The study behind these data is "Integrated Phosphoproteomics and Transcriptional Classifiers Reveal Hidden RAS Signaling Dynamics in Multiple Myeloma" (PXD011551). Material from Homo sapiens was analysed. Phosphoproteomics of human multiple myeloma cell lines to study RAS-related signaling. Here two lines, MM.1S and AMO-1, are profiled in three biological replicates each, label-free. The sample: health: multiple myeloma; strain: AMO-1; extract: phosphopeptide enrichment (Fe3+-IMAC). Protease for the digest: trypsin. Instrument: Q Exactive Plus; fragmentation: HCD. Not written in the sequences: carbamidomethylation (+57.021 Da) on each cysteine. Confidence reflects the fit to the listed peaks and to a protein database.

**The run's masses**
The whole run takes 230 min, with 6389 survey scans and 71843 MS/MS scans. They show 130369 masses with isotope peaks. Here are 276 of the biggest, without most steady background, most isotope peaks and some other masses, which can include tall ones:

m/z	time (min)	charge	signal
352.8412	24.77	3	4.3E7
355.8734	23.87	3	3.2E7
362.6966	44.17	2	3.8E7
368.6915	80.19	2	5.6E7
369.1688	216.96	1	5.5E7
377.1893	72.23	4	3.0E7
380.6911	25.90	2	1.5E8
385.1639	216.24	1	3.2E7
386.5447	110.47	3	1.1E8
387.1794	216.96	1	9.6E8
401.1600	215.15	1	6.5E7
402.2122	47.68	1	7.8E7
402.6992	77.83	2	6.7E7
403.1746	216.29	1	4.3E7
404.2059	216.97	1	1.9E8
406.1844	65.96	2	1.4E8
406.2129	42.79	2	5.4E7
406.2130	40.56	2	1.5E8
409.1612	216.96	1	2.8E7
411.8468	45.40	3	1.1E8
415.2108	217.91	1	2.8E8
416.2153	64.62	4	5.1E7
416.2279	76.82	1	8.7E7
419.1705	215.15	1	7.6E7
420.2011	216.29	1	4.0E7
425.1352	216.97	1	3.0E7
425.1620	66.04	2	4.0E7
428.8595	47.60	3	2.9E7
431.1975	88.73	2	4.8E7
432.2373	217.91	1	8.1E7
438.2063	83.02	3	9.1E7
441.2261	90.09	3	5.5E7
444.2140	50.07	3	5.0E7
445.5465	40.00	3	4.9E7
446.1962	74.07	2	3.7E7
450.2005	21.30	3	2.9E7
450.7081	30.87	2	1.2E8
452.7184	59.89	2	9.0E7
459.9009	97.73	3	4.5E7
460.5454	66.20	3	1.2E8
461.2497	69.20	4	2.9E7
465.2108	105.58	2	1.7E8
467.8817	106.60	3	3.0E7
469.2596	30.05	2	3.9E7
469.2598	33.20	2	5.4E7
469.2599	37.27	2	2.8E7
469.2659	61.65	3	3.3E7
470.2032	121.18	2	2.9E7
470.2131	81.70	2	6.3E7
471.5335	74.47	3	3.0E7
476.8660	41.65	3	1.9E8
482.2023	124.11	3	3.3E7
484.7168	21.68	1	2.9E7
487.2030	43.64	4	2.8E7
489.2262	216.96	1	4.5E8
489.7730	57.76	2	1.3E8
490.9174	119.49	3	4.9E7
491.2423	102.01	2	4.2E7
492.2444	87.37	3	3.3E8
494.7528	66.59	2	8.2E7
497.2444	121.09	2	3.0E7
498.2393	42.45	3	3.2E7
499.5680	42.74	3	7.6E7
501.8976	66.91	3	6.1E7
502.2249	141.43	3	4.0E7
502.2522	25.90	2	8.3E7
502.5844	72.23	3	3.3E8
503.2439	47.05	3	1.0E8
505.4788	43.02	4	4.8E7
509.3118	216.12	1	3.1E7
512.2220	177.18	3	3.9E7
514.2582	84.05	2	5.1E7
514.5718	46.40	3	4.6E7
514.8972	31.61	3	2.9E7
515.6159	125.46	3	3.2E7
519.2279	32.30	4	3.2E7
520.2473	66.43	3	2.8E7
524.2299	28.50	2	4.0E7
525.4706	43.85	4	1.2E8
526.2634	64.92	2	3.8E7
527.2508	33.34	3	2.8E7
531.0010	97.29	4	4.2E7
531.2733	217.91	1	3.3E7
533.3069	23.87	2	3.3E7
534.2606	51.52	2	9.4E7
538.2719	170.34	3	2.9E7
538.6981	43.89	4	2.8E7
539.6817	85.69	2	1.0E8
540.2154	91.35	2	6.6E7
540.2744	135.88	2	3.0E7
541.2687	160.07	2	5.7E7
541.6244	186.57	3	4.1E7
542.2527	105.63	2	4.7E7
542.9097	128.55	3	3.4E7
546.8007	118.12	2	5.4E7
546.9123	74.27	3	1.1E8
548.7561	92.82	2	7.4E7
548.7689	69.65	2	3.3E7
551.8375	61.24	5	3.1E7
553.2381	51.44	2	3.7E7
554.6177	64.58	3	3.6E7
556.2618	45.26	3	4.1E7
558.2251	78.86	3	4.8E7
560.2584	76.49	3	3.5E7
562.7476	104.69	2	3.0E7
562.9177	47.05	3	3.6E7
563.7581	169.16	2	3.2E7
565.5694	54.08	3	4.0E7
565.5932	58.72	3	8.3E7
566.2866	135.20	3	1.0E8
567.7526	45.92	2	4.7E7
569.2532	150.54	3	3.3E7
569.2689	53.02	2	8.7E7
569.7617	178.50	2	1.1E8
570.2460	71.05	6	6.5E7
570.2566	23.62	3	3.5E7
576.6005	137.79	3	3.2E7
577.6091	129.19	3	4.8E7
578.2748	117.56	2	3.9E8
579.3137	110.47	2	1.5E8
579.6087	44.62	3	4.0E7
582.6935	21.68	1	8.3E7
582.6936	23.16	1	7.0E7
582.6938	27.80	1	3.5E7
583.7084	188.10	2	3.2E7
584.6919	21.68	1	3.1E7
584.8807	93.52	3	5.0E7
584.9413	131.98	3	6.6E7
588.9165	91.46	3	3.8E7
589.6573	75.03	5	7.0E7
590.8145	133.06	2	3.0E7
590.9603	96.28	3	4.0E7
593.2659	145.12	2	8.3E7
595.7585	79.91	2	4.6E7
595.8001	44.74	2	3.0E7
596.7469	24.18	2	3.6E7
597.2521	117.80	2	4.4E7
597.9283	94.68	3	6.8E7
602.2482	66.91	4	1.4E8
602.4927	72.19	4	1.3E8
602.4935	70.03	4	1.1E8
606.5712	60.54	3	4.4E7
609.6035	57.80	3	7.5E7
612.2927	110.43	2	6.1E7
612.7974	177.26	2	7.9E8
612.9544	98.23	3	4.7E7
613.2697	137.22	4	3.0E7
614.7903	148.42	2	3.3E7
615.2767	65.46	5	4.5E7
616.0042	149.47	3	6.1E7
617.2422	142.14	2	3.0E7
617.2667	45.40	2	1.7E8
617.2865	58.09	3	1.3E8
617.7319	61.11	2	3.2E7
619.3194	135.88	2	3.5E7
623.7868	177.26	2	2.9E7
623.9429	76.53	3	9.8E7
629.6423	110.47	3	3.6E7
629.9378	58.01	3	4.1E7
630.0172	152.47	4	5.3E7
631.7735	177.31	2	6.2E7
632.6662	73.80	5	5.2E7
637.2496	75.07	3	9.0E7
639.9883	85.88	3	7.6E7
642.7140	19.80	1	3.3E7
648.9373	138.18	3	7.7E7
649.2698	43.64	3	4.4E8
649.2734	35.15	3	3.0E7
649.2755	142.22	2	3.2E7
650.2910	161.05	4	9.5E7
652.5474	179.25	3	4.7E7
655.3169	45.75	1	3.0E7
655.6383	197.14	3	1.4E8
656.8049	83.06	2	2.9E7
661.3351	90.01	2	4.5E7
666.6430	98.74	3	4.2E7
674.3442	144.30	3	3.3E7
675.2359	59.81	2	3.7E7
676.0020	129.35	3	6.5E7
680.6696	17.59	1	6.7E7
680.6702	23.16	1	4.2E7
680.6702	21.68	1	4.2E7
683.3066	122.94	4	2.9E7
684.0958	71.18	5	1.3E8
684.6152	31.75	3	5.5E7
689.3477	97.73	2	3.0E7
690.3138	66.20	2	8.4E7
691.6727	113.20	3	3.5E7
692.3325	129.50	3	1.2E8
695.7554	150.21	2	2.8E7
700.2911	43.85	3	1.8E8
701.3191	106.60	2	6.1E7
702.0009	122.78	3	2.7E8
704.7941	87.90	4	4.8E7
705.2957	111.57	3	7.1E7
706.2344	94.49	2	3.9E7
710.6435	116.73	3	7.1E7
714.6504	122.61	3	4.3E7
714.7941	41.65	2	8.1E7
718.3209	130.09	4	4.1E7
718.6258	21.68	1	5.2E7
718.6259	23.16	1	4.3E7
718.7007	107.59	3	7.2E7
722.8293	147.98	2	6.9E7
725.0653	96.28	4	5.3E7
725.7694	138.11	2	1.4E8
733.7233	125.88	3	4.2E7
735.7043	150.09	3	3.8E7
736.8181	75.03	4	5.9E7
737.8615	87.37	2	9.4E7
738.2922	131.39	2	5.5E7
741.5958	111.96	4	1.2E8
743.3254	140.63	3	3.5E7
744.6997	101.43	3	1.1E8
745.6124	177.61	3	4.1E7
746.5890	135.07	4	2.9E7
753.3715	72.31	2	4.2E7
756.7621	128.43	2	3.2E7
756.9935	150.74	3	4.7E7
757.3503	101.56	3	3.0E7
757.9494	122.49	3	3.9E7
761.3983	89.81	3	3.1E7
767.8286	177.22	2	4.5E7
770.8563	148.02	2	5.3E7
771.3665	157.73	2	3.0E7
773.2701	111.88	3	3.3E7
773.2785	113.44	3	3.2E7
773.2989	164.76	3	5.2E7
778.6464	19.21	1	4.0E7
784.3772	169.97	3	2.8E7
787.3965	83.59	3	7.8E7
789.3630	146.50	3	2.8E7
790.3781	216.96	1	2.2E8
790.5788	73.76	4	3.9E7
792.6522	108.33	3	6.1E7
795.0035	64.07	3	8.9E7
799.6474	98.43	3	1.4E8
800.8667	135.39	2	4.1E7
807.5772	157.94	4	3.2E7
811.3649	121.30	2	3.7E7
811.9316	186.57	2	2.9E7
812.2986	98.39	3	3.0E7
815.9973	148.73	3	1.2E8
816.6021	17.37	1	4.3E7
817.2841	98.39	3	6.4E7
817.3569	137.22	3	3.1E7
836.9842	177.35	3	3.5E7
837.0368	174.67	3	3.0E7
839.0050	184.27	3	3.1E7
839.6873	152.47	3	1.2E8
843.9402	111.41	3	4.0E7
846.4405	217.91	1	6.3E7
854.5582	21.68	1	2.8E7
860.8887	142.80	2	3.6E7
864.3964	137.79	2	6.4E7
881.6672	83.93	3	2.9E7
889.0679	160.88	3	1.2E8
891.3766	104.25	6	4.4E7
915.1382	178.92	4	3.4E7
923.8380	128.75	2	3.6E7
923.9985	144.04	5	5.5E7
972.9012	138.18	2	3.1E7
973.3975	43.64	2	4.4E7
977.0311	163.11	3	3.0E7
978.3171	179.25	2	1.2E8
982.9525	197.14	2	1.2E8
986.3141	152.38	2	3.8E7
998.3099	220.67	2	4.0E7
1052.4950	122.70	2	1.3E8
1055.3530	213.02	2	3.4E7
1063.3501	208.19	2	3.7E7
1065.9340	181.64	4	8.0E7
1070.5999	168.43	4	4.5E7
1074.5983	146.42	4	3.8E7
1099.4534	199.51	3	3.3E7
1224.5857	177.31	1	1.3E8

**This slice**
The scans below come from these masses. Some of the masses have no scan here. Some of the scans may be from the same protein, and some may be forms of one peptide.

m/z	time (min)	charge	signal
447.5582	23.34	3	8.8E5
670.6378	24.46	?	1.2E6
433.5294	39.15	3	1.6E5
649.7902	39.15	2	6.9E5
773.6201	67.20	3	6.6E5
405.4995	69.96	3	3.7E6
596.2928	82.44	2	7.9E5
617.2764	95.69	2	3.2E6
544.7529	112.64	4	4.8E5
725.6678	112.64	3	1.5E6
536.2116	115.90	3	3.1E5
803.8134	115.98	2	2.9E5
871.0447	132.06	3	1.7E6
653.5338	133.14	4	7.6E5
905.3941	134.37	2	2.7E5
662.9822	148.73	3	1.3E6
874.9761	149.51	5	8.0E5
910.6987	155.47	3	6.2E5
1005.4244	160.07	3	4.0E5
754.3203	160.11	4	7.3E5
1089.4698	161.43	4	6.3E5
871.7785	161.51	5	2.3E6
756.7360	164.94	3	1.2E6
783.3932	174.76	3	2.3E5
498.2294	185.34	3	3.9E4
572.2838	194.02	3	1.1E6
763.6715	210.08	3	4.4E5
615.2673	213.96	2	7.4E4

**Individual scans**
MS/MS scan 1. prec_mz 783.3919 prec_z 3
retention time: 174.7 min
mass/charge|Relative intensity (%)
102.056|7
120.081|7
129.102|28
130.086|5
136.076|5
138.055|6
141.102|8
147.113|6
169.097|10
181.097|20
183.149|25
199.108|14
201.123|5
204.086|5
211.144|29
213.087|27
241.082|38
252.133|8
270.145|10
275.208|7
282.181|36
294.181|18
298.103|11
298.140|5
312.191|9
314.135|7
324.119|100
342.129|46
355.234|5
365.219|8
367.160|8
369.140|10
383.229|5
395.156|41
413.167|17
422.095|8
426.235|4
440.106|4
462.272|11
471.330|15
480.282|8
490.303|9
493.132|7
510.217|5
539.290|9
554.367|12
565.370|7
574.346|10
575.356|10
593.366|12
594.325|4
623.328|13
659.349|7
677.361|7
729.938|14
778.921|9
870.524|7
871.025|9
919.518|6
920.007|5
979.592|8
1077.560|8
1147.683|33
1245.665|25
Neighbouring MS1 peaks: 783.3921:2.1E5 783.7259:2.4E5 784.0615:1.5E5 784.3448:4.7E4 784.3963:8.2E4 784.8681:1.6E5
Interpretation: (ac)-S(ph)ETAPLAPTIPAPAEKT(ph)PVKK
Confidence in the match: 95%
Identified fragments:
immonium E 102.06
y1-H2O 129.10
y1-NH3 130.09
y1 147.11
b2-H3PO4 241.08
int TAP-H2O 252.13
int TAP 270.15
y2 275.21
int APL 282.18
int PTI-H2O 294.18
int PAE 298.14
int PTI 312.19
b3-H3PO4 342.13
int TAPL 383.23
b4-H3PO4 413.17
b3-H2O 422.10
int PAEK 426.24
b3 440.11
y4 471.33
int PLAPT 480.28
y9-H3PO4 2+ 490.30
b4-H2O 493.13
b5-H3PO4 510.22
y9 2+ 539.29
y5-H3PO4 554.37
y11-H3PO4 2+ 574.35
int PLAPTI 593.37
int PAPAEK 594.33
y11 2+ 623.33
y14-H3PO4 2+ 729.94
y14 2+ 778.92
y17-H3PO4 2+ 870.52
y17-H3PO4 2+ isotope 871.03
y17 2+ 919.52
y9-H3PO4 979.59
y9 1077.56
y11-H3PO4 1147.68
y11 1245.67

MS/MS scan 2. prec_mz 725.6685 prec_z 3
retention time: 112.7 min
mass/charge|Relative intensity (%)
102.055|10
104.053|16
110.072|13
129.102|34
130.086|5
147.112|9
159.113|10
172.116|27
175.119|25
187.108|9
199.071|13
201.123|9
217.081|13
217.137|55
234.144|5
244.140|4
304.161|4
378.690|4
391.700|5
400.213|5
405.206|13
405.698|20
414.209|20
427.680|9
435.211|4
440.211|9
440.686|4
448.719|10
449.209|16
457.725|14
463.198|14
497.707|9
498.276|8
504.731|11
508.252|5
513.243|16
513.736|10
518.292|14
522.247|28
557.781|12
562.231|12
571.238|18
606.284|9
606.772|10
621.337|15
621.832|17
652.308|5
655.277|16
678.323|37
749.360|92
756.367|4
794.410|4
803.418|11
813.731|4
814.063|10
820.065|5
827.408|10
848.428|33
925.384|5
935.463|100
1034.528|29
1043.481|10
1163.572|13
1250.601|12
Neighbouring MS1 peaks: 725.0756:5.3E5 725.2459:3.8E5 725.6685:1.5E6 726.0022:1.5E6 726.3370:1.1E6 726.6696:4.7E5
Interpretation: SRKGS(ph)SGNASEVSVACLTER
Confidence in the match: 55%
Also possible: SRKGSS(ph)GNASEVSVACLTER, 40%
The site of the modification is ambiguous.
Identified fragments (best match):
immonium E 102.06
int VS-CO 159.11
y1 175.12
int VS 187.11
int SE-H2O 199.07
int SE 217.08
b2 244.14
y2 304.16
b8-H3PO4 2+ 378.69
y3 405.21
b9-H3PO4 2+ 414.21
b8 2+ 427.68
b10-H3PO4 2+ 457.73
b9 2+ 463.20
b10-H2O 2+ 497.71
b5-H3PO4 498.28
y4 518.29
b11-H3PO4 2+ 522.25
b11-H2O 2+ 562.23
b11 2+ 571.24
b13-H2O 2+ 655.28
y5 678.32
y6 749.36
b8-H3PO4 756.37
b9-H3PO4 827.41
y7 848.43
b9 925.38
y8 935.46
y9 1034.53
b11-H3PO4 1043.48
y10 1163.57
y11 1250.60

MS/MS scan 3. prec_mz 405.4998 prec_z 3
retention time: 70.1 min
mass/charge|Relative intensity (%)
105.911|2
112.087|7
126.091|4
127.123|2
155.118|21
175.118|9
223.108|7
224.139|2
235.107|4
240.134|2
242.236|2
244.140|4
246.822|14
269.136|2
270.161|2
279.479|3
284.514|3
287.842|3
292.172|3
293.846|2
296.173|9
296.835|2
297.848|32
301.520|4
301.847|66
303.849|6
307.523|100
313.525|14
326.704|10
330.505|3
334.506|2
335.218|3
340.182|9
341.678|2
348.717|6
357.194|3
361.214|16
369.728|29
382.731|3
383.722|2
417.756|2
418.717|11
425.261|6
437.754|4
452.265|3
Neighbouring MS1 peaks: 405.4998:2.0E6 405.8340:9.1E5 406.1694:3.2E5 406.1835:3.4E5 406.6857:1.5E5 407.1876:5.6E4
Interpretation: NS(ph)S(ph)NLARHR
Confidence in the match: 90%
Identified fragments:
immonium R-NH3 112.09
y1 175.12
y4 2+ 270.16
y5 2+ 326.70
y6 2+ 383.72

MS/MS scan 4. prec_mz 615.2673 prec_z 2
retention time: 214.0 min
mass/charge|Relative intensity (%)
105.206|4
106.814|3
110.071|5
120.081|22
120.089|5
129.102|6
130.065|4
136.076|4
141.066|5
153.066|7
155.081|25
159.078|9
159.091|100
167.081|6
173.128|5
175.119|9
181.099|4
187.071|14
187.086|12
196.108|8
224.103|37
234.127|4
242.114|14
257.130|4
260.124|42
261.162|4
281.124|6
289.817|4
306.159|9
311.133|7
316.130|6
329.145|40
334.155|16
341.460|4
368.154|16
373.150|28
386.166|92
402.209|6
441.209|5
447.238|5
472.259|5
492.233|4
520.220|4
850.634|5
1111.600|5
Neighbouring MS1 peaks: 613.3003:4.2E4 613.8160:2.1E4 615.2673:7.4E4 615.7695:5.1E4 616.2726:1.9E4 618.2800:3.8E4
Interpretation: GEWFLLGS(ph)PGS
Confidence in the match: 99%
Identified fragments:
immonium F 120.08
int PG 155.08
a2 159.08
immonium W 159.09
b2 187.07
y3-H2O 242.11
y3 260.12
int WF-CO 306.16
int EW 316.13
y4-H3PO4 329.15
int WF 334.16
b3 373.15
y5-H3PO4 386.17
int WFL 447.24
b4 520.22

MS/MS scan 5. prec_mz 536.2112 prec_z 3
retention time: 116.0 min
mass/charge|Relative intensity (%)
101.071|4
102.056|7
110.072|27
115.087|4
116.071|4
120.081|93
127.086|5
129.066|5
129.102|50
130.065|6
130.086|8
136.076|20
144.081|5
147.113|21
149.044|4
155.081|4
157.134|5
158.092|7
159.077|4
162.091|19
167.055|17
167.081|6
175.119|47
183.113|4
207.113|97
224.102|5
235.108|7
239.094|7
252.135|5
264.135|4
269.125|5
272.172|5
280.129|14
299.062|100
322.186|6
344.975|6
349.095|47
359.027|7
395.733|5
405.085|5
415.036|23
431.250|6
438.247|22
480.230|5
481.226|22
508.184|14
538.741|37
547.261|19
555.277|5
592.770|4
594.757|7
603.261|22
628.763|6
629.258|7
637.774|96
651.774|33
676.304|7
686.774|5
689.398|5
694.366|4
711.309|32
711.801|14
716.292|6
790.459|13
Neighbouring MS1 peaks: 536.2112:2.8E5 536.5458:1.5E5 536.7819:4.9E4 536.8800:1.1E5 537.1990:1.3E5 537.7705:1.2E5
Interpretation: SFS(ph)EDREEGWER
Confidence in the match: 99%
Identified fragments:
immonium E 102.06
immonium F 120.08
y1-NH3 158.09
y1 175.12
a2 207.11
b2 235.11
y7 2+ 481.23
y8 2+ 538.74
y4 547.26
y9 2+ 603.26
y10-H3PO4 2+ 637.77
y5 676.30
y11-H3PO4 2+ 711.31

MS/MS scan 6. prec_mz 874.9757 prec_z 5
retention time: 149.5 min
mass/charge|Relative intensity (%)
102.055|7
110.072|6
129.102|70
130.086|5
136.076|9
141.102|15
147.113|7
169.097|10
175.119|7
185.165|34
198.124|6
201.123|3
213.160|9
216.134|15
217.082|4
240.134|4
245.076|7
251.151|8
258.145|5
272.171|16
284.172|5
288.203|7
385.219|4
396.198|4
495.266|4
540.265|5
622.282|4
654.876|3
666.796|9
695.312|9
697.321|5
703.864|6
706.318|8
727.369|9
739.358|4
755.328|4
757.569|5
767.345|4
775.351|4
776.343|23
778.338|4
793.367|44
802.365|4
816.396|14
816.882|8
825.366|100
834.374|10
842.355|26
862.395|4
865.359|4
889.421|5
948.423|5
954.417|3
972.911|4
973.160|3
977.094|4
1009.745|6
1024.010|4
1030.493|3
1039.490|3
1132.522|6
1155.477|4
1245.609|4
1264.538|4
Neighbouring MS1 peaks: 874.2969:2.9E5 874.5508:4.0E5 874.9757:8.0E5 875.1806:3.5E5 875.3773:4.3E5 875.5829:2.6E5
Interpretation: SKPAPSESAGYGIPLKDGDEKT(ph)DEEAEGPYS(ph)DNEM(ox)LTHK at M+2
Confidence in the match: 40%
Identified fragments:
immonium E 102.06
immonium H 110.07
y1-H2O 129.10
y1-NH3 130.09
immonium Y 136.08
y1 147.11
b2-H2O 198.12
b2 216.13
y2 284.17
y3 385.22
y11-H3PO4 2+ 666.80
y12-H3PO4 2+ 695.31
b12 1132.52
b13 1245.61

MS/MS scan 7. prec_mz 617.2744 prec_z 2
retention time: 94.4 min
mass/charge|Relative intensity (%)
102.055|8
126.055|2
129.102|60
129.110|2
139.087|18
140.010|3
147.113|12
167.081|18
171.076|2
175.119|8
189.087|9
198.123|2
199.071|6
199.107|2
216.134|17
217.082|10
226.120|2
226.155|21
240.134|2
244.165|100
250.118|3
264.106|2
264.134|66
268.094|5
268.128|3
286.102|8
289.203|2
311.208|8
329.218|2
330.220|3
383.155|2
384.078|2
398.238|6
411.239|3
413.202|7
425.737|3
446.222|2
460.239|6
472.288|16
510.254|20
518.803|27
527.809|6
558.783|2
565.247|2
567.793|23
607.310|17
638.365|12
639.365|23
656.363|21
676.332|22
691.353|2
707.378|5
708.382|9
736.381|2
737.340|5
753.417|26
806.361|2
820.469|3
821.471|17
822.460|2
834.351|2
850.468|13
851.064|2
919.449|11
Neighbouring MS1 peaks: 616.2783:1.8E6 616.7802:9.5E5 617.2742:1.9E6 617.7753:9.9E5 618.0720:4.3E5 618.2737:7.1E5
Interpretation: SES(ph)PPPLSDPK
Confidence in the match: 98%
Identified fragments:
immonium E 102.06
y1-H2O 129.10
y1 147.11
a2 189.09
b2-H2O 199.07
b2 217.08
y2-H2O 226.16
y2 244.17
b3-H3PO4 286.10
b4-H3PO4 383.16
b3 384.08
int PLSD 413.20
y8 2+ 425.74
y4 446.22
int PPLSD 510.25
y10-NH3 2+ 565.25
int PPPLSD 607.31
y6 656.36
y7-NH3 736.38
y7 753.42
y8 850.47

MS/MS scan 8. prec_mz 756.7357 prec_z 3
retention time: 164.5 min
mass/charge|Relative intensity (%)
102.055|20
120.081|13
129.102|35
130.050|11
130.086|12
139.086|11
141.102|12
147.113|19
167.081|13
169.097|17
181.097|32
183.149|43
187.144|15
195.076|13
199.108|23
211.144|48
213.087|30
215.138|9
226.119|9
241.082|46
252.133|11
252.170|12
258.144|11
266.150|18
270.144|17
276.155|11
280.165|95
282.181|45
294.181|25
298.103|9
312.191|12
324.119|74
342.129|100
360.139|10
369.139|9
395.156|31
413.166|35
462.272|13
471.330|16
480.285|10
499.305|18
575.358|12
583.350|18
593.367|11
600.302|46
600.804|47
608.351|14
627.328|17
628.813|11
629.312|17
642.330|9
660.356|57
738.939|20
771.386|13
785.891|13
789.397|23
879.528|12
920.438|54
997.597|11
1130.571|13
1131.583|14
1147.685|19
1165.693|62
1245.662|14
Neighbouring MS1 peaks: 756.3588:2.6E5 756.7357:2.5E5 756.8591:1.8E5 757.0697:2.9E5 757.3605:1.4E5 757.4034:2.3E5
Relative to scan 1, the neutral mass is about 79.97 Da lighter. Shared peaks include that scan's y1 and y4. Shifted by that mass, divided by the ion's charge: scan 1's y9 to 997.60, y9 2+ to 499.31, y11 to 1165.69, y11 2+ to 583.35, y14 2+ to 738.94.
Interpretation: (ac)-S(ph)ETAPLAPTIPAPAEKTPVKK
Confidence in the match: 60%
Also possible: (ac)-SET(ph)APLAPTIPAPAEKTPVKK, 25%
The site of the modification is ambiguous.
Identified fragments (best match):
immonium E 102.06
y1-H2O 129.10
y1-NH3 130.09
y1 147.11
b2-H3PO4 241.08
int TAP-H2O 252.13
int PAP 266.15
int TAP 270.14
int APL 282.18
int PTI-H2O 294.18
int PTI 312.19
b3-H3PO4 342.13
b4-H3PO4 413.17
y4 471.33
y9 2+ 499.31
y11 2+ 583.35
int PLAPTI 593.37
y14 2+ 738.94
y17 2+ 879.53
y9 997.60
y11-H2O 1147.69
y11 1165.69

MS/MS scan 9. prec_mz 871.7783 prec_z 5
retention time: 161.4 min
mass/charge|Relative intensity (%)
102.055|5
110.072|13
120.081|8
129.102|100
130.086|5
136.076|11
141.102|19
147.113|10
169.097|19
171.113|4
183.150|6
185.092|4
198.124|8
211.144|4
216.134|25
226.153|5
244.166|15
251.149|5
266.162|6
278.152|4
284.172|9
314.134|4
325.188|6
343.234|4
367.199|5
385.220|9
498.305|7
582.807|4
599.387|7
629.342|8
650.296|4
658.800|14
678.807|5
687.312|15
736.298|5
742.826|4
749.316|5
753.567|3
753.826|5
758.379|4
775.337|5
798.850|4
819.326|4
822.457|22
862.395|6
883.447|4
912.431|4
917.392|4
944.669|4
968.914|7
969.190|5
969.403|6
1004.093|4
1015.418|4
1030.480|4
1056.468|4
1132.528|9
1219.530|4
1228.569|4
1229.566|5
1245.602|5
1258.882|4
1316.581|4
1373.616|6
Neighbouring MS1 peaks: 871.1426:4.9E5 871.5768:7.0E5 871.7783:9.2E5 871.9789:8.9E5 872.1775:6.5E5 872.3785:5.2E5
Interpretation: SKPAPSESAGYGIPLKDGDEKT(ph)DEEAEGPYS(ph)DNEMLTHK at M+2
Confidence in the match: 90%
Identified fragments:
immonium E 102.06
immonium H 110.07
y1-H2O 129.10
y1-NH3 130.09
immonium Y 136.08
y1 147.11
b2-H2O 198.12
b2 216.13
y2-H2O 266.16
y2 284.17
int PSE 314.13
b4-NH3 367.20
y3 385.22
y4 498.31
y5 629.34
y11-H3PO4 2+ 658.80
y12-H3PO4 2+ 687.31
y12 2+ 736.30
y6 758.38
b10 912.43
y9-H3PO4 1056.47
b12 1132.53
y10-H3PO4 1219.53
b13-NH3 1228.57
b13-NH3 isotope 1229.57
b13 1245.60
y11-H3PO4 1316.58
y12-H3PO4 1373.62

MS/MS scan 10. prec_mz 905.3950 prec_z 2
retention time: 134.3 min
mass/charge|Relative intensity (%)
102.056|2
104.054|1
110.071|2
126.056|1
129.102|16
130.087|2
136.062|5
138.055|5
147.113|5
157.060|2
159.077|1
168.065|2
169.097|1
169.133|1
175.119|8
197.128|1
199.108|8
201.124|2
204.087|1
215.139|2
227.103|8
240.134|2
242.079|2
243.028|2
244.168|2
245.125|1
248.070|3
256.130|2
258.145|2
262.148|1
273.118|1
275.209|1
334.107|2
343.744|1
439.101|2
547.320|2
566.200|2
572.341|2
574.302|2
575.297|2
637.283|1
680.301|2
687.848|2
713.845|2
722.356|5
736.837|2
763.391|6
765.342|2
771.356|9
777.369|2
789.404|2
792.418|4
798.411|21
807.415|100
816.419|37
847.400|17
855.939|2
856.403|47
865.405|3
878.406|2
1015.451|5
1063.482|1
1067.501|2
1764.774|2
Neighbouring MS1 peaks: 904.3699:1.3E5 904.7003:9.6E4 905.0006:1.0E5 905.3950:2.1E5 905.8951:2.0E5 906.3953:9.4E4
Interpretation: no confident match

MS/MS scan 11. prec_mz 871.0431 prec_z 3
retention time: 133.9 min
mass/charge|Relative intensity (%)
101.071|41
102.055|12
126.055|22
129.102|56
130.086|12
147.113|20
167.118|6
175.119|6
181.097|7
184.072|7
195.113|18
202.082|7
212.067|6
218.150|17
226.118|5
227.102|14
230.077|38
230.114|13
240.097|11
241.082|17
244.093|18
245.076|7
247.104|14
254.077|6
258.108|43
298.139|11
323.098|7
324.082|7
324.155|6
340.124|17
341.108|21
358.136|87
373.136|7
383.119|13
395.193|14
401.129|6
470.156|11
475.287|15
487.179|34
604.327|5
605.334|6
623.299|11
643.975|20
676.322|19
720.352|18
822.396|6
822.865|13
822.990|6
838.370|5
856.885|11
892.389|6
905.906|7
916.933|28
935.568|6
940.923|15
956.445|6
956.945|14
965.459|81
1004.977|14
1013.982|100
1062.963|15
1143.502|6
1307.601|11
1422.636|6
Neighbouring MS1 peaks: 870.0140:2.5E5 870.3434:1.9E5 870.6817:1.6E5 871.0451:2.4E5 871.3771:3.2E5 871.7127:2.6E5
Interpretation: NDQEPPPEALDFS(ph)DDEKEKEAK
Confidence in the match: 99%
Identified fragments:
immonium Q 101.07
immonium E 102.06
y1-H2O 129.10
y1-NH3 130.09
y1 147.11
int PP-CO 167.12
int PP 195.11
a2 202.08
b2-H2O 212.07
y2 218.15
int EP 227.10
b2 230.08
int QE-CO 230.11
int QE-H2O 240.10
int DQ 244.09
int DE 245.08
int QE 258.11
int PEA 298.14
int EPP 324.16
b3-H2O 340.12
b3-NH3 341.11
b3 358.14
int DQE 373.14
int PPEA 395.19
b4-NH3 470.16
y4 475.29
b4 487.18
y5 604.33
int PPEALD 623.30
y16-H3PO4 2+ 916.93
y17-H3PO4 2+ 965.46
y18-H3PO4 2+ 1013.98
y18 2+ 1062.96
y11-H3PO4 1307.60

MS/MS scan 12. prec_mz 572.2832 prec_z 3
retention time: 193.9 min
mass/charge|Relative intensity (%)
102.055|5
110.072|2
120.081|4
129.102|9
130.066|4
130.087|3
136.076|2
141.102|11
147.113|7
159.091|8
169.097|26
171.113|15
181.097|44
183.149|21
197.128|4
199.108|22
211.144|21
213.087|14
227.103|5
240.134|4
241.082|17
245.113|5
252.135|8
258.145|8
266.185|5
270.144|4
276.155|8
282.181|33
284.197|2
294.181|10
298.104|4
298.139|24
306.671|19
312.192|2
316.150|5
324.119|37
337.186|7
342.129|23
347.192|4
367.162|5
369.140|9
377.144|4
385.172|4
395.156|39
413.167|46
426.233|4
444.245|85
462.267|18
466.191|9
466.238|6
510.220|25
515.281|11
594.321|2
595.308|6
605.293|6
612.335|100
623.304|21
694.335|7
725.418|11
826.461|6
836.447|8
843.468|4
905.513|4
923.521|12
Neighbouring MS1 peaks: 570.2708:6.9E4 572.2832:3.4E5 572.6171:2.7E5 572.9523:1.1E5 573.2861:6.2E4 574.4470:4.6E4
Compared with scan 1, the neutral mass is about 633.33 Da lighter. The peaks in common include scan 1's y1. Moved by the same mass, divided by the ion's charge: that scan's y9 to 444.25 (y4 here), y11 to 612.34 (y6 here), y11 2+ to 306.67 (y6 2+ here), y14 2+ to 462.27 (y9 2+ here).
Interpretation: (ac)-S(ph)ETAPLAPTIPAPAEK
Confidence in the match: 55%
Also possible: (ac)-SET(ph)APLAPTIPAPAEK, 45%
The site of the modification is ambiguous.
Identified fragments (best match):
immonium E 102.06
y1-H2O 129.10
y2-NH3 2+ 130.07
y1-NH3 130.09
int AP-CO 141.10
y1 147.11
int AP 169.10
int PT-CO 171.11
int PT-H2O 181.10
int PL-CO 183.15
int PT 199.11
int PL 211.14
int APA 240.13
b2-H3PO4 241.08
int TAP-H2O 252.14
y5 2+ 258.15
int TAP 270.14
y2 276.16
int APL 282.18
int PTI-H2O 294.18
int PAE 298.14
y6 2+ 306.67
int PTI 312.19
int PAPA 337.19
b3-H3PO4 342.13
y3 347.19
b4-H3PO4 413.17
y4-H2O 426.23
y4 444.25
y9 2+ 462.27
b5-H3PO4 510.22
y5 515.28
y6-H2O 594.32
y6-NH3 595.31
y6 612.34
b6-H3PO4 623.30
b7-H3PO4 694.34
y7 725.42
y8 826.46
y9-H2O 905.51
y9 923.52

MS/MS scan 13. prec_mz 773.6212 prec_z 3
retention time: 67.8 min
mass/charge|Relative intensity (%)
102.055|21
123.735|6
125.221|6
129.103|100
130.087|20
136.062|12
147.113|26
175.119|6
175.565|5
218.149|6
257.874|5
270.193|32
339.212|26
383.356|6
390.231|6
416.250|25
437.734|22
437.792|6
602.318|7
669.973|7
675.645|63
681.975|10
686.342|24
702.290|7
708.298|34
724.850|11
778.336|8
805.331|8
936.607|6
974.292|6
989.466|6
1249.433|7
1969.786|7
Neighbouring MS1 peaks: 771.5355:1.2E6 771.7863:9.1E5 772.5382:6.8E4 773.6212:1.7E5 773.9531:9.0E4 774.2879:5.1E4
Interpretation: unassigned

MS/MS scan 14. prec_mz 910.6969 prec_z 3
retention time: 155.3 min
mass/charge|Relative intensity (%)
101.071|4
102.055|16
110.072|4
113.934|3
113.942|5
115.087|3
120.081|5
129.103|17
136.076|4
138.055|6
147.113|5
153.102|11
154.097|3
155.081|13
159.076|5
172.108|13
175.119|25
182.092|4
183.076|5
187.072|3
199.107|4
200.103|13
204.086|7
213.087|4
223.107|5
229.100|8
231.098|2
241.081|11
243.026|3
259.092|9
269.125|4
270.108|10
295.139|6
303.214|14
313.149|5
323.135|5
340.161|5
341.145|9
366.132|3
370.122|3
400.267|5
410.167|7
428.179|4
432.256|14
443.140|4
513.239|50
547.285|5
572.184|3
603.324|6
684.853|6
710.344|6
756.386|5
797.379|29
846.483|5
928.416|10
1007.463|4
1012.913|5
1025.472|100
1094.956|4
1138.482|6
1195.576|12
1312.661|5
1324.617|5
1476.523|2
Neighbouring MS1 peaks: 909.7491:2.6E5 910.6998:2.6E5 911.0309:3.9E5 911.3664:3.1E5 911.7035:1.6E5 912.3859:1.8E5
Interpretation: QASASYDS(ph)EEEEEGLPMSYDEKR
Confidence in the match: 85%
Also possible: QASASY(ph)DSEEEEEGLPMSYDEKR, 10%
The site of the modification is ambiguous.
Identified fragments (best match):
a1 101.07
immonium E 102.06
immonium Y 136.08
int AS 159.08
a2 172.11
y1 175.12
b2-H2O 182.09
b2-NH3 183.08
int EG 187.07
b2 200.10
int PM 229.10
int EE-CO 231.10
int EE-H2O 241.08
int EE 259.09
b3-H2O 269.13
b3-NH3 270.11
y2 303.21
b4-H2O 340.16
b4-NH3 341.15
int SYD 366.13
b5-NH3 428.18
y3 432.26
y8 2+ 513.24
y4 547.29
y5 710.34
y6 797.38
y7 928.42
y8-H2O 1007.46
y17-H3PO4 2+ 1012.91
y8 1025.47
y10 1195.58
y11 1324.62

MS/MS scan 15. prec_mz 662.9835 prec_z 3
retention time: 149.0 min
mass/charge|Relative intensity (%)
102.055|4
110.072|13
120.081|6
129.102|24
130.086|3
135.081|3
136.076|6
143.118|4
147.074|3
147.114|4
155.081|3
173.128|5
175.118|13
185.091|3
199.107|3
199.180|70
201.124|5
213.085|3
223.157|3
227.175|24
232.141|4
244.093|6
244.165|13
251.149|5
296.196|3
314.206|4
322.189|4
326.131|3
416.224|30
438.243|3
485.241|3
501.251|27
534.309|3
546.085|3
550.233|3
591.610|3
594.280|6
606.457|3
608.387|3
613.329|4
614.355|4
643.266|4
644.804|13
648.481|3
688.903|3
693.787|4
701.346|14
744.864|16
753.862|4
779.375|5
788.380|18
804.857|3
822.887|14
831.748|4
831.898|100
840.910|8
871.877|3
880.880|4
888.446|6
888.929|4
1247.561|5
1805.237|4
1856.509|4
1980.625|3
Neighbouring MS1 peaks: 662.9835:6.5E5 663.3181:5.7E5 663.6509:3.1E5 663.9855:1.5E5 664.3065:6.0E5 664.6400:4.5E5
Interpretation: LLSSSLTADCSLRS(ph)PSGR
Confidence in the match: 90%
Also possible: LLSSSLTADCS(ph)LRSPSGR, 10%
The site of the modification is ambiguous.
Identified fragments (best match):
int LS-CO 173.13
y1 175.12
int PS 185.09
a2 199.18
int LS 201.12
b2 227.18
y2 232.14
b3-H2O 296.20
b3 314.21
y4 416.22
y5-H3PO4 485.24
y9-H3PO4 2+ 501.25
y9 2+ 550.23
y11-H3PO4 2+ 594.28
y11 2+ 643.27
y12-H3PO4 2+ 644.80
y12 2+ 693.79
y13-H3PO4 2+ 701.35
y14-H3PO4 2+ 744.86
y15-H3PO4 2+ 788.38
y16-H3PO4 2+ 831.90
y16-H2O 2+ 871.88
y16 2+ 880.88
y17-H3PO4 2+ 888.45

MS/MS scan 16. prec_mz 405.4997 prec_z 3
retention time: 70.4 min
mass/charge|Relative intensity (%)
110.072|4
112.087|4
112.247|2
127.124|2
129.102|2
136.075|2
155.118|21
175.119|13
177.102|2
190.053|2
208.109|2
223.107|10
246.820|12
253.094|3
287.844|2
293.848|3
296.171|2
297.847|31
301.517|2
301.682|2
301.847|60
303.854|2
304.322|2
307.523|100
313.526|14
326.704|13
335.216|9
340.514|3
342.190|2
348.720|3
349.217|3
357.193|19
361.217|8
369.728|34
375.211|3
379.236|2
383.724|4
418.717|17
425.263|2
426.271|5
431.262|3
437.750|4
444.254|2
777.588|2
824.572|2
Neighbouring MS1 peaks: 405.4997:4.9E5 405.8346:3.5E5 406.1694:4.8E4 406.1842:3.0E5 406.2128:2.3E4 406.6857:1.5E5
Same precursor as scan 3 and at about the same time. Recurring here: scan 3's y1, y5 2+ and y6 2+.
Interpretation: NS(ph)S(ph)NLARHR
Confidence in the match: 90%
Identified fragments:
immonium H 110.07
immonium R-NH3 112.09
y1 175.12
y5 2+ 326.70
y6-NH3 2+ 375.21
y6 2+ 383.72

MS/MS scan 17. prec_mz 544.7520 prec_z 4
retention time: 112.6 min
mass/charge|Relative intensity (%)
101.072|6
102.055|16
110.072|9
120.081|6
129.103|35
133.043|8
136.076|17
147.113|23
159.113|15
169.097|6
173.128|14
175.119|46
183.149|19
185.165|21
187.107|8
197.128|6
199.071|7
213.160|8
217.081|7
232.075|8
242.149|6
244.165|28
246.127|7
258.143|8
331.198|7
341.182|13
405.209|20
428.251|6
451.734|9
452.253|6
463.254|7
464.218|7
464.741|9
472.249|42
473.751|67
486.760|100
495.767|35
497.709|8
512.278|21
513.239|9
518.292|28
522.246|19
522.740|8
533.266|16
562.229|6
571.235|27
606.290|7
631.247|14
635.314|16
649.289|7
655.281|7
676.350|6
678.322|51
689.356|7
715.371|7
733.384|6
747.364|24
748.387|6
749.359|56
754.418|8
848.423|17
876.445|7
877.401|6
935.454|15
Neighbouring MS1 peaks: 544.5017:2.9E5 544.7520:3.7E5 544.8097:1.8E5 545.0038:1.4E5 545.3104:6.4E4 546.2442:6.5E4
Interpretation: S(ph)RKGSSGNASEVSVACLTER at M+1
Confidence in the match: 45%
Also possible: SRKGSSGNAS(ph)EVSVACLTER at M+1, 15%; SRKGS(ph)SGNASEVSVACLTER at M+1, 15%; SRKGSS(ph)GNASEVSVACLTER at M+1, 15%
The site of the modification is ambiguous.
Identified fragments (best match):
immonium E 102.06
immonium C(cam) 133.04
y1 175.12
int SVA 258.14
y3 405.21
b10-H2O 2+ 497.71
y4 518.29
b11-H3PO4 2+ 522.25
b11-H2O 2+ 562.23
b11 2+ 571.24
b13-H2O 2+ 655.28
y5 678.32
y6 749.36
y7 848.42
y8 935.45

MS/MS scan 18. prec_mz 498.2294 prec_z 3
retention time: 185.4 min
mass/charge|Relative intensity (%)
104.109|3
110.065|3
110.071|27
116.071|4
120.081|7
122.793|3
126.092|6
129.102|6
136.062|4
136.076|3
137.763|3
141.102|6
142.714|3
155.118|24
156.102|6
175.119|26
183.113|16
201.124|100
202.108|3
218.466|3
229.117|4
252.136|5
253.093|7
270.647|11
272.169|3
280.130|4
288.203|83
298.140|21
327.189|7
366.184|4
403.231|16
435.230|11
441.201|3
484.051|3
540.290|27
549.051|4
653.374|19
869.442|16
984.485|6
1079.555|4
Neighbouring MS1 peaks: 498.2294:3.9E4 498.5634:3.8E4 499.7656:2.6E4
Interpretation: DIS(ph)LDSELHDLR
Confidence in the match: 99%
Identified fragments:
immonium H 110.07
y1 175.12
a2 201.12
b2 229.12
int HD 253.09
y4 2+ 270.65
y2 288.20
b3-H3PO4 298.14
y5 2+ 327.19
y3 403.23
y7 2+ 435.23
y4 540.29
y5 653.37
y7 869.44
y8 984.49
y9-H2O 1079.56

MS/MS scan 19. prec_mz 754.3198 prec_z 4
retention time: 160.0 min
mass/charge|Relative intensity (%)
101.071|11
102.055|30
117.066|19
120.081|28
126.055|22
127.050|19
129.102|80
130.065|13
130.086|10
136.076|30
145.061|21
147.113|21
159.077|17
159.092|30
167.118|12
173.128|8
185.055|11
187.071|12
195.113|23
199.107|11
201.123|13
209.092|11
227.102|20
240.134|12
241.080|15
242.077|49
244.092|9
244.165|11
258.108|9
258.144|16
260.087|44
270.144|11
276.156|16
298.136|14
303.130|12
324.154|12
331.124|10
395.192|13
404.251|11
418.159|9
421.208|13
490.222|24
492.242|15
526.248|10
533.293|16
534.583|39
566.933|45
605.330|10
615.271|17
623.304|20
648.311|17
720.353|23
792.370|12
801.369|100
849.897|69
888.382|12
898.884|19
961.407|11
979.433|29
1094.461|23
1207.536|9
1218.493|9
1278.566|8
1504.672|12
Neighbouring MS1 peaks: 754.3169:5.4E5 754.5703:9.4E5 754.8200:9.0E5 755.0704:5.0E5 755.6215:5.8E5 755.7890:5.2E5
Interpretation: GSDASWKNDQEPPPEALDFS(ph)DDEKEK
Confidence in the match: 99%
Identified fragments:
immonium Q 101.07
immonium E 102.06
a2 117.07
immonium F 120.08
b2-H2O 127.05
y1-H2O 129.10
y1-NH3 130.09
b2 145.06
y1 147.11
int AS 159.08
immonium W 159.09
int PP-CO 167.12
int DA 187.07
int PP 195.11
int EP-CO 199.11
int EP-H2O 209.09
int EP 227.10
b3-H2O 242.08
int DQ 244.09
int QE 258.11
y2-H2O 258.14
b3 260.09
y2 276.16
a4 303.13
int EPP 324.15
b4 331.12
int PPEA 395.19
y3 404.25
b5 418.16
int EPPP 421.21
y8-H3PO4 2+ 490.22
int PPPEA 492.24
int PEALD 526.25
y4 533.29
int PPPEAL 605.33
int PPEALD 623.30
y14-H3PO4 2+ 801.37
y15-H3PO4 2+ 849.90
y15 2+ 898.88
b9 961.41
y8-H3PO4 979.43
y9-H3PO4 1094.46
y10-H3PO4 1207.54
b11 1218.49
y13-H3PO4 1504.67

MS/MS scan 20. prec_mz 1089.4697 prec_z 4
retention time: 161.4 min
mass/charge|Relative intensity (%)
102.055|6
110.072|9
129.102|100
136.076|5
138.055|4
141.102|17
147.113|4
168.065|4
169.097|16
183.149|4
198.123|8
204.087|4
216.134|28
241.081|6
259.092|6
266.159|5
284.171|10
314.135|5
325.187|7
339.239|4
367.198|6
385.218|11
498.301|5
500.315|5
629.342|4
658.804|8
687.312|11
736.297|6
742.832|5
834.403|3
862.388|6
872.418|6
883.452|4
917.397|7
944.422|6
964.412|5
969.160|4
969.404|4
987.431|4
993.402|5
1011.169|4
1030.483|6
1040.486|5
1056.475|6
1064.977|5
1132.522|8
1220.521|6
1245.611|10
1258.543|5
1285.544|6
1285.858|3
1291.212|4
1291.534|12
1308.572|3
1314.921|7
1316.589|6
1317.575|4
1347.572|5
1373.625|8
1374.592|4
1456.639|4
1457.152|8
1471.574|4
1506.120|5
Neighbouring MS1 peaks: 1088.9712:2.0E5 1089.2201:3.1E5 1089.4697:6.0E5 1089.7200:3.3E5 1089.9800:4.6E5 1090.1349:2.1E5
Interpretation: SKPAPSESAGYGIPLKDGDEKT(ph)DEEAEGPYS(ph)DNEMLTHK at M+2
Confidence in the match: 85%
Identified fragments:
immonium E 102.06
immonium H 110.07
y1-H2O 129.10
immonium Y 136.08
y1 147.11
b2-H2O 198.12
b2 216.13
y2-H2O 266.16
y2 284.17
int PSE 314.14
int PLK 339.24
b4-NH3 367.20
y3 385.22
y4 498.30
y5 629.34
y11-H3PO4 2+ 658.80
y12-H3PO4 2+ 687.31
y12 2+ 736.30
y7 872.42
y9-H3PO4 1056.48
b12 1132.52
b13 1245.61
b35 3+ 1285.86
y34 3+ 1291.53
y11-H3PO4 1316.59
y36 3+ 1347.57
y12-H3PO4 1373.63
y12 1471.57
y25 2+ 1506.12

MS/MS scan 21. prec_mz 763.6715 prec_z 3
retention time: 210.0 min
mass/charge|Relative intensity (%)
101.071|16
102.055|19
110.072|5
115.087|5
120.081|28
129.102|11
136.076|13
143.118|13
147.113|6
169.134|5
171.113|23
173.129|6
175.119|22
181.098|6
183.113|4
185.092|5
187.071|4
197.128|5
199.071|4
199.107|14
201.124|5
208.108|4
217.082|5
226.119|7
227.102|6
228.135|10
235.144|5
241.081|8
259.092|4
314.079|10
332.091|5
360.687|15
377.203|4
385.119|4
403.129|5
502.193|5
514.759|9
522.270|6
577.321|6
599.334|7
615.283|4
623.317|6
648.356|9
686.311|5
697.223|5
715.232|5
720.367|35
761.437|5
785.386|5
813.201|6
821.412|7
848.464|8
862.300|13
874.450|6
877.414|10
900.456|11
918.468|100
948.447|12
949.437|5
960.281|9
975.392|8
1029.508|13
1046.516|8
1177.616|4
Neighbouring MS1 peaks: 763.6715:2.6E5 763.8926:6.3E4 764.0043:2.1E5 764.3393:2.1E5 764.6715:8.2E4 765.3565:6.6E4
Interpretation: VYS(ph)S(ph)SEFLAVQPTPTFAER
Confidence in the match: 25%
Also possible: VYSS(ph)S(ph)EFLAVQPTPTFAER, 25%; VYS(ph)SS(ph)EFLAVQPTPTFAER, 20%; VY(ph)SSS(ph)EFLAVQPTPTFAER, 10%
The site of the modification is ambiguous.
Identified fragments (best match):
immonium Q 101.07
immonium E 102.06
immonium F 120.08
immonium Y 136.08
int AV-CO 143.12
int AV 171.11
y1 175.12
int PT-H2O 181.10
int SE-H2O 199.07
int PT 199.11
int SE 217.08
int QP 226.12
int VQ 228.14
a2 235.14
y6 2+ 360.69
y9-H2O 2+ 514.76
y4 522.27
y5 623.32
b6-H3PO4 715.23
y6 720.37
b6 813.20
y7 821.41
b7-H3PO4 862.30
y8-H2O 900.46
y8 918.47
b7 960.28
b8-H3PO4 975.39
y9-NH3 1029.51
y9 1046.52

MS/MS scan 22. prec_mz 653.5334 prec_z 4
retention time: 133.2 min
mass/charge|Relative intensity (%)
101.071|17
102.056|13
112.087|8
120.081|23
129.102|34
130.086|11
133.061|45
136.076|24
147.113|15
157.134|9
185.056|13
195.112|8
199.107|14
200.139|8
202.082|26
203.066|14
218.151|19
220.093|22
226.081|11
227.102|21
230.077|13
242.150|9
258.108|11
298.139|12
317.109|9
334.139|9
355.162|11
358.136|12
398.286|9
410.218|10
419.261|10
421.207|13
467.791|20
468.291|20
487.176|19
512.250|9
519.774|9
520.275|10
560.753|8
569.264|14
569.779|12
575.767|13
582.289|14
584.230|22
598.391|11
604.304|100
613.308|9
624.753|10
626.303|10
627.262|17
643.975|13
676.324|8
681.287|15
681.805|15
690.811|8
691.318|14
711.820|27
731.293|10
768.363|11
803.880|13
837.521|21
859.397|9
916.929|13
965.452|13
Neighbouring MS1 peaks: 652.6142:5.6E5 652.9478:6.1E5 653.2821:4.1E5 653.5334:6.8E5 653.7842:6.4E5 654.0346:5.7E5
Same neutral mass as scan 11, at another charge. Recurring here: that scan's b2, b3, b4, y1 and y2.
Interpretation: NDQEPPPEALDFS(ph)DDEKEKEAK
Confidence in the match: 90%
Identified fragments:
immonium Q 101.07
immonium E 102.06
immonium F 120.08
y1-H2O 129.10
y1-NH3 130.09
y1 147.11
y2-H2O 200.14
a2 202.08
y2 218.15
b2 230.08
int PEA 298.14
int QEP 355.16
b3 358.14
int EPPP 421.21
b4 487.18
b5 584.23
b6 681.29
y12-H3PO4 2+ 711.82
y13-H3PO4 2+ 768.36
y14-H3PO4 2+ 803.88
y16-H3PO4 2+ 916.93
y17-H3PO4 2+ 965.45

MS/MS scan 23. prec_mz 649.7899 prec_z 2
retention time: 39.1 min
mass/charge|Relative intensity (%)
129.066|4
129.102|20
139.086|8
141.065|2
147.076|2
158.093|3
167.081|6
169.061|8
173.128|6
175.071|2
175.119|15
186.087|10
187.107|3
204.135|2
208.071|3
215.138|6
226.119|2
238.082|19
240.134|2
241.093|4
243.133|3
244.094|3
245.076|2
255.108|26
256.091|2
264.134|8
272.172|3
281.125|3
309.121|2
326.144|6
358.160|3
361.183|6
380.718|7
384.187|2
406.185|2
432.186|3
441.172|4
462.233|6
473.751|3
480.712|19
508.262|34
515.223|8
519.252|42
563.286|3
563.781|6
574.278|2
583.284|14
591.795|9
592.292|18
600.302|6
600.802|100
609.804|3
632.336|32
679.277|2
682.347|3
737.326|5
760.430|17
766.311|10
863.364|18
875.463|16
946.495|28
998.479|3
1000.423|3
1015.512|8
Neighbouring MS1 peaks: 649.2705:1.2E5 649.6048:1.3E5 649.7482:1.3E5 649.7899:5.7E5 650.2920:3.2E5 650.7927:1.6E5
Interpretation: GQS(ph)ADKLGTGER
Confidence in the match: 99%
Identified fragments:
a2 158.09
b2-NH3 169.06
y1 175.12
b2 186.09
b3-H3PO4 255.11
b4-H3PO4 326.14
y3 361.18
y7 2+ 380.72
b5-H3PO4 441.17
y4 462.23
y9 2+ 473.75
y10-H3PO4 2+ 508.26
y5 519.25
p-H3PO4 2+ 600.80
y6 632.34
b7-H3PO4 682.35
y7 760.43
y8 875.46
y9 946.50
y10-H3PO4 1015.51

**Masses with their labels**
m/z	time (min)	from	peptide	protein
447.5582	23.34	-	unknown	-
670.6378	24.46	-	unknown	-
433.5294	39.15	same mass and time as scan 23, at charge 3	GQS(ph)ADKLGTGER	MAST3
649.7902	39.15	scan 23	GQS(ph)ADKLGTGER	MAST3
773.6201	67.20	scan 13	unknown	-
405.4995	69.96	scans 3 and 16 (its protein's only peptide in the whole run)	NS(ph)S(ph)NLARHR	ZSCAN10 (rests on one peptide)
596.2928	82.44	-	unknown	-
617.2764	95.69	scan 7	SES(ph)PPPLSDPK	BRD3
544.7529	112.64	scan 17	S(ph)RKGSSGNASEVSVACLTER at M+1 (site uncertain)	SPECC1L
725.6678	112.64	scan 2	SRKGS(ph)SGNASEVSVACLTER (site uncertain)	SPECC1L
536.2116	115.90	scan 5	SFS(ph)EDREEGWER	MAST3
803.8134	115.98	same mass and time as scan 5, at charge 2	SFS(ph)EDREEGWER	MAST3
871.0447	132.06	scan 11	NDQEPPPEALDFS(ph)DDEKEKEAK	NAF1
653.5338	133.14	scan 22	NDQEPPPEALDFS(ph)DDEKEKEAK	NAF1
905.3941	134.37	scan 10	unknown	-
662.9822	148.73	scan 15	LLSSSLTADCSLRS(ph)PSGR (site uncertain)	NAA30
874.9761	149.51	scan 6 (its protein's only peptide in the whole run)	SKPAPSESAGYGIPLKDGDEKT(ph)DEEAEGPYS(ph)DNEM(ox)LTHK at M+2 (only a guess)	REEP3, if the peptide is right (rests on one peptide)
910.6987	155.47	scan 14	QASASYDS(ph)EEEEEGLPMSYDEKR (site uncertain)	BRD3
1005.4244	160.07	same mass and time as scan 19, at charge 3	GSDASWKNDQEPPPEALDFS(ph)DDEKEK	NAF1
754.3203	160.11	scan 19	GSDASWKNDQEPPPEALDFS(ph)DDEKEK	NAF1
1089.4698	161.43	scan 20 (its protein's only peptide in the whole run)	SKPAPSESAGYGIPLKDGDEKT(ph)DEEAEGPYS(ph)DNEMLTHK at M+2	REEP3 (rests on one peptide)
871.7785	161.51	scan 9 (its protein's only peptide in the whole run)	SKPAPSESAGYGIPLKDGDEKT(ph)DEEAEGPYS(ph)DNEMLTHK at M+2	REEP3 (rests on one peptide)
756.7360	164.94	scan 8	(ac)-S(ph)ETAPLAPTIPAPAEKTPVKK (site uncertain)	H1-3
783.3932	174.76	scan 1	(ac)-S(ph)ETAPLAPTIPAPAEKT(ph)PVKK	H1-3
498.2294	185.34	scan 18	DIS(ph)LDSELHDLR	TRIP11
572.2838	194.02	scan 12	(ac)-S(ph)ETAPLAPTIPAPAEK (site uncertain)	H1-3
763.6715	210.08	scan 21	VYS(ph)S(ph)SEFLAVQPTPTFAER (site uncertain)	MAST3
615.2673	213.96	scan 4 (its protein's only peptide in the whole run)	GEWFLLGS(ph)PGS	MMS19 (rests on one peptide)

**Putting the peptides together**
- Scans 1, 8 and 12: 2 peptides of Histone H1.3 (H1-3, P16402). These scans cover residues 2-22 of its 221 residues.
- Scans 5, 21 and 23: 3 peptides of Microtubule-associated serine/threonine-protein kinase 3 (MAST3, O60307). These scans cover residues 707-737 and 1221-1232 of its 1309 residues.
- Scans 7 and 14: 2 peptides of Bromodomain-containing protein 3 (BRD3, Q15059). These scans cover residues 261-271 and 556-578 of its 726 residues.
- Scans 11, 19 and 22: 2 peptides of H/ACA ribonucleoprotein complex non-core subunit NAF1 (NAF1, Q96HR8). These scans cover residues 296-324 of its 494 residues.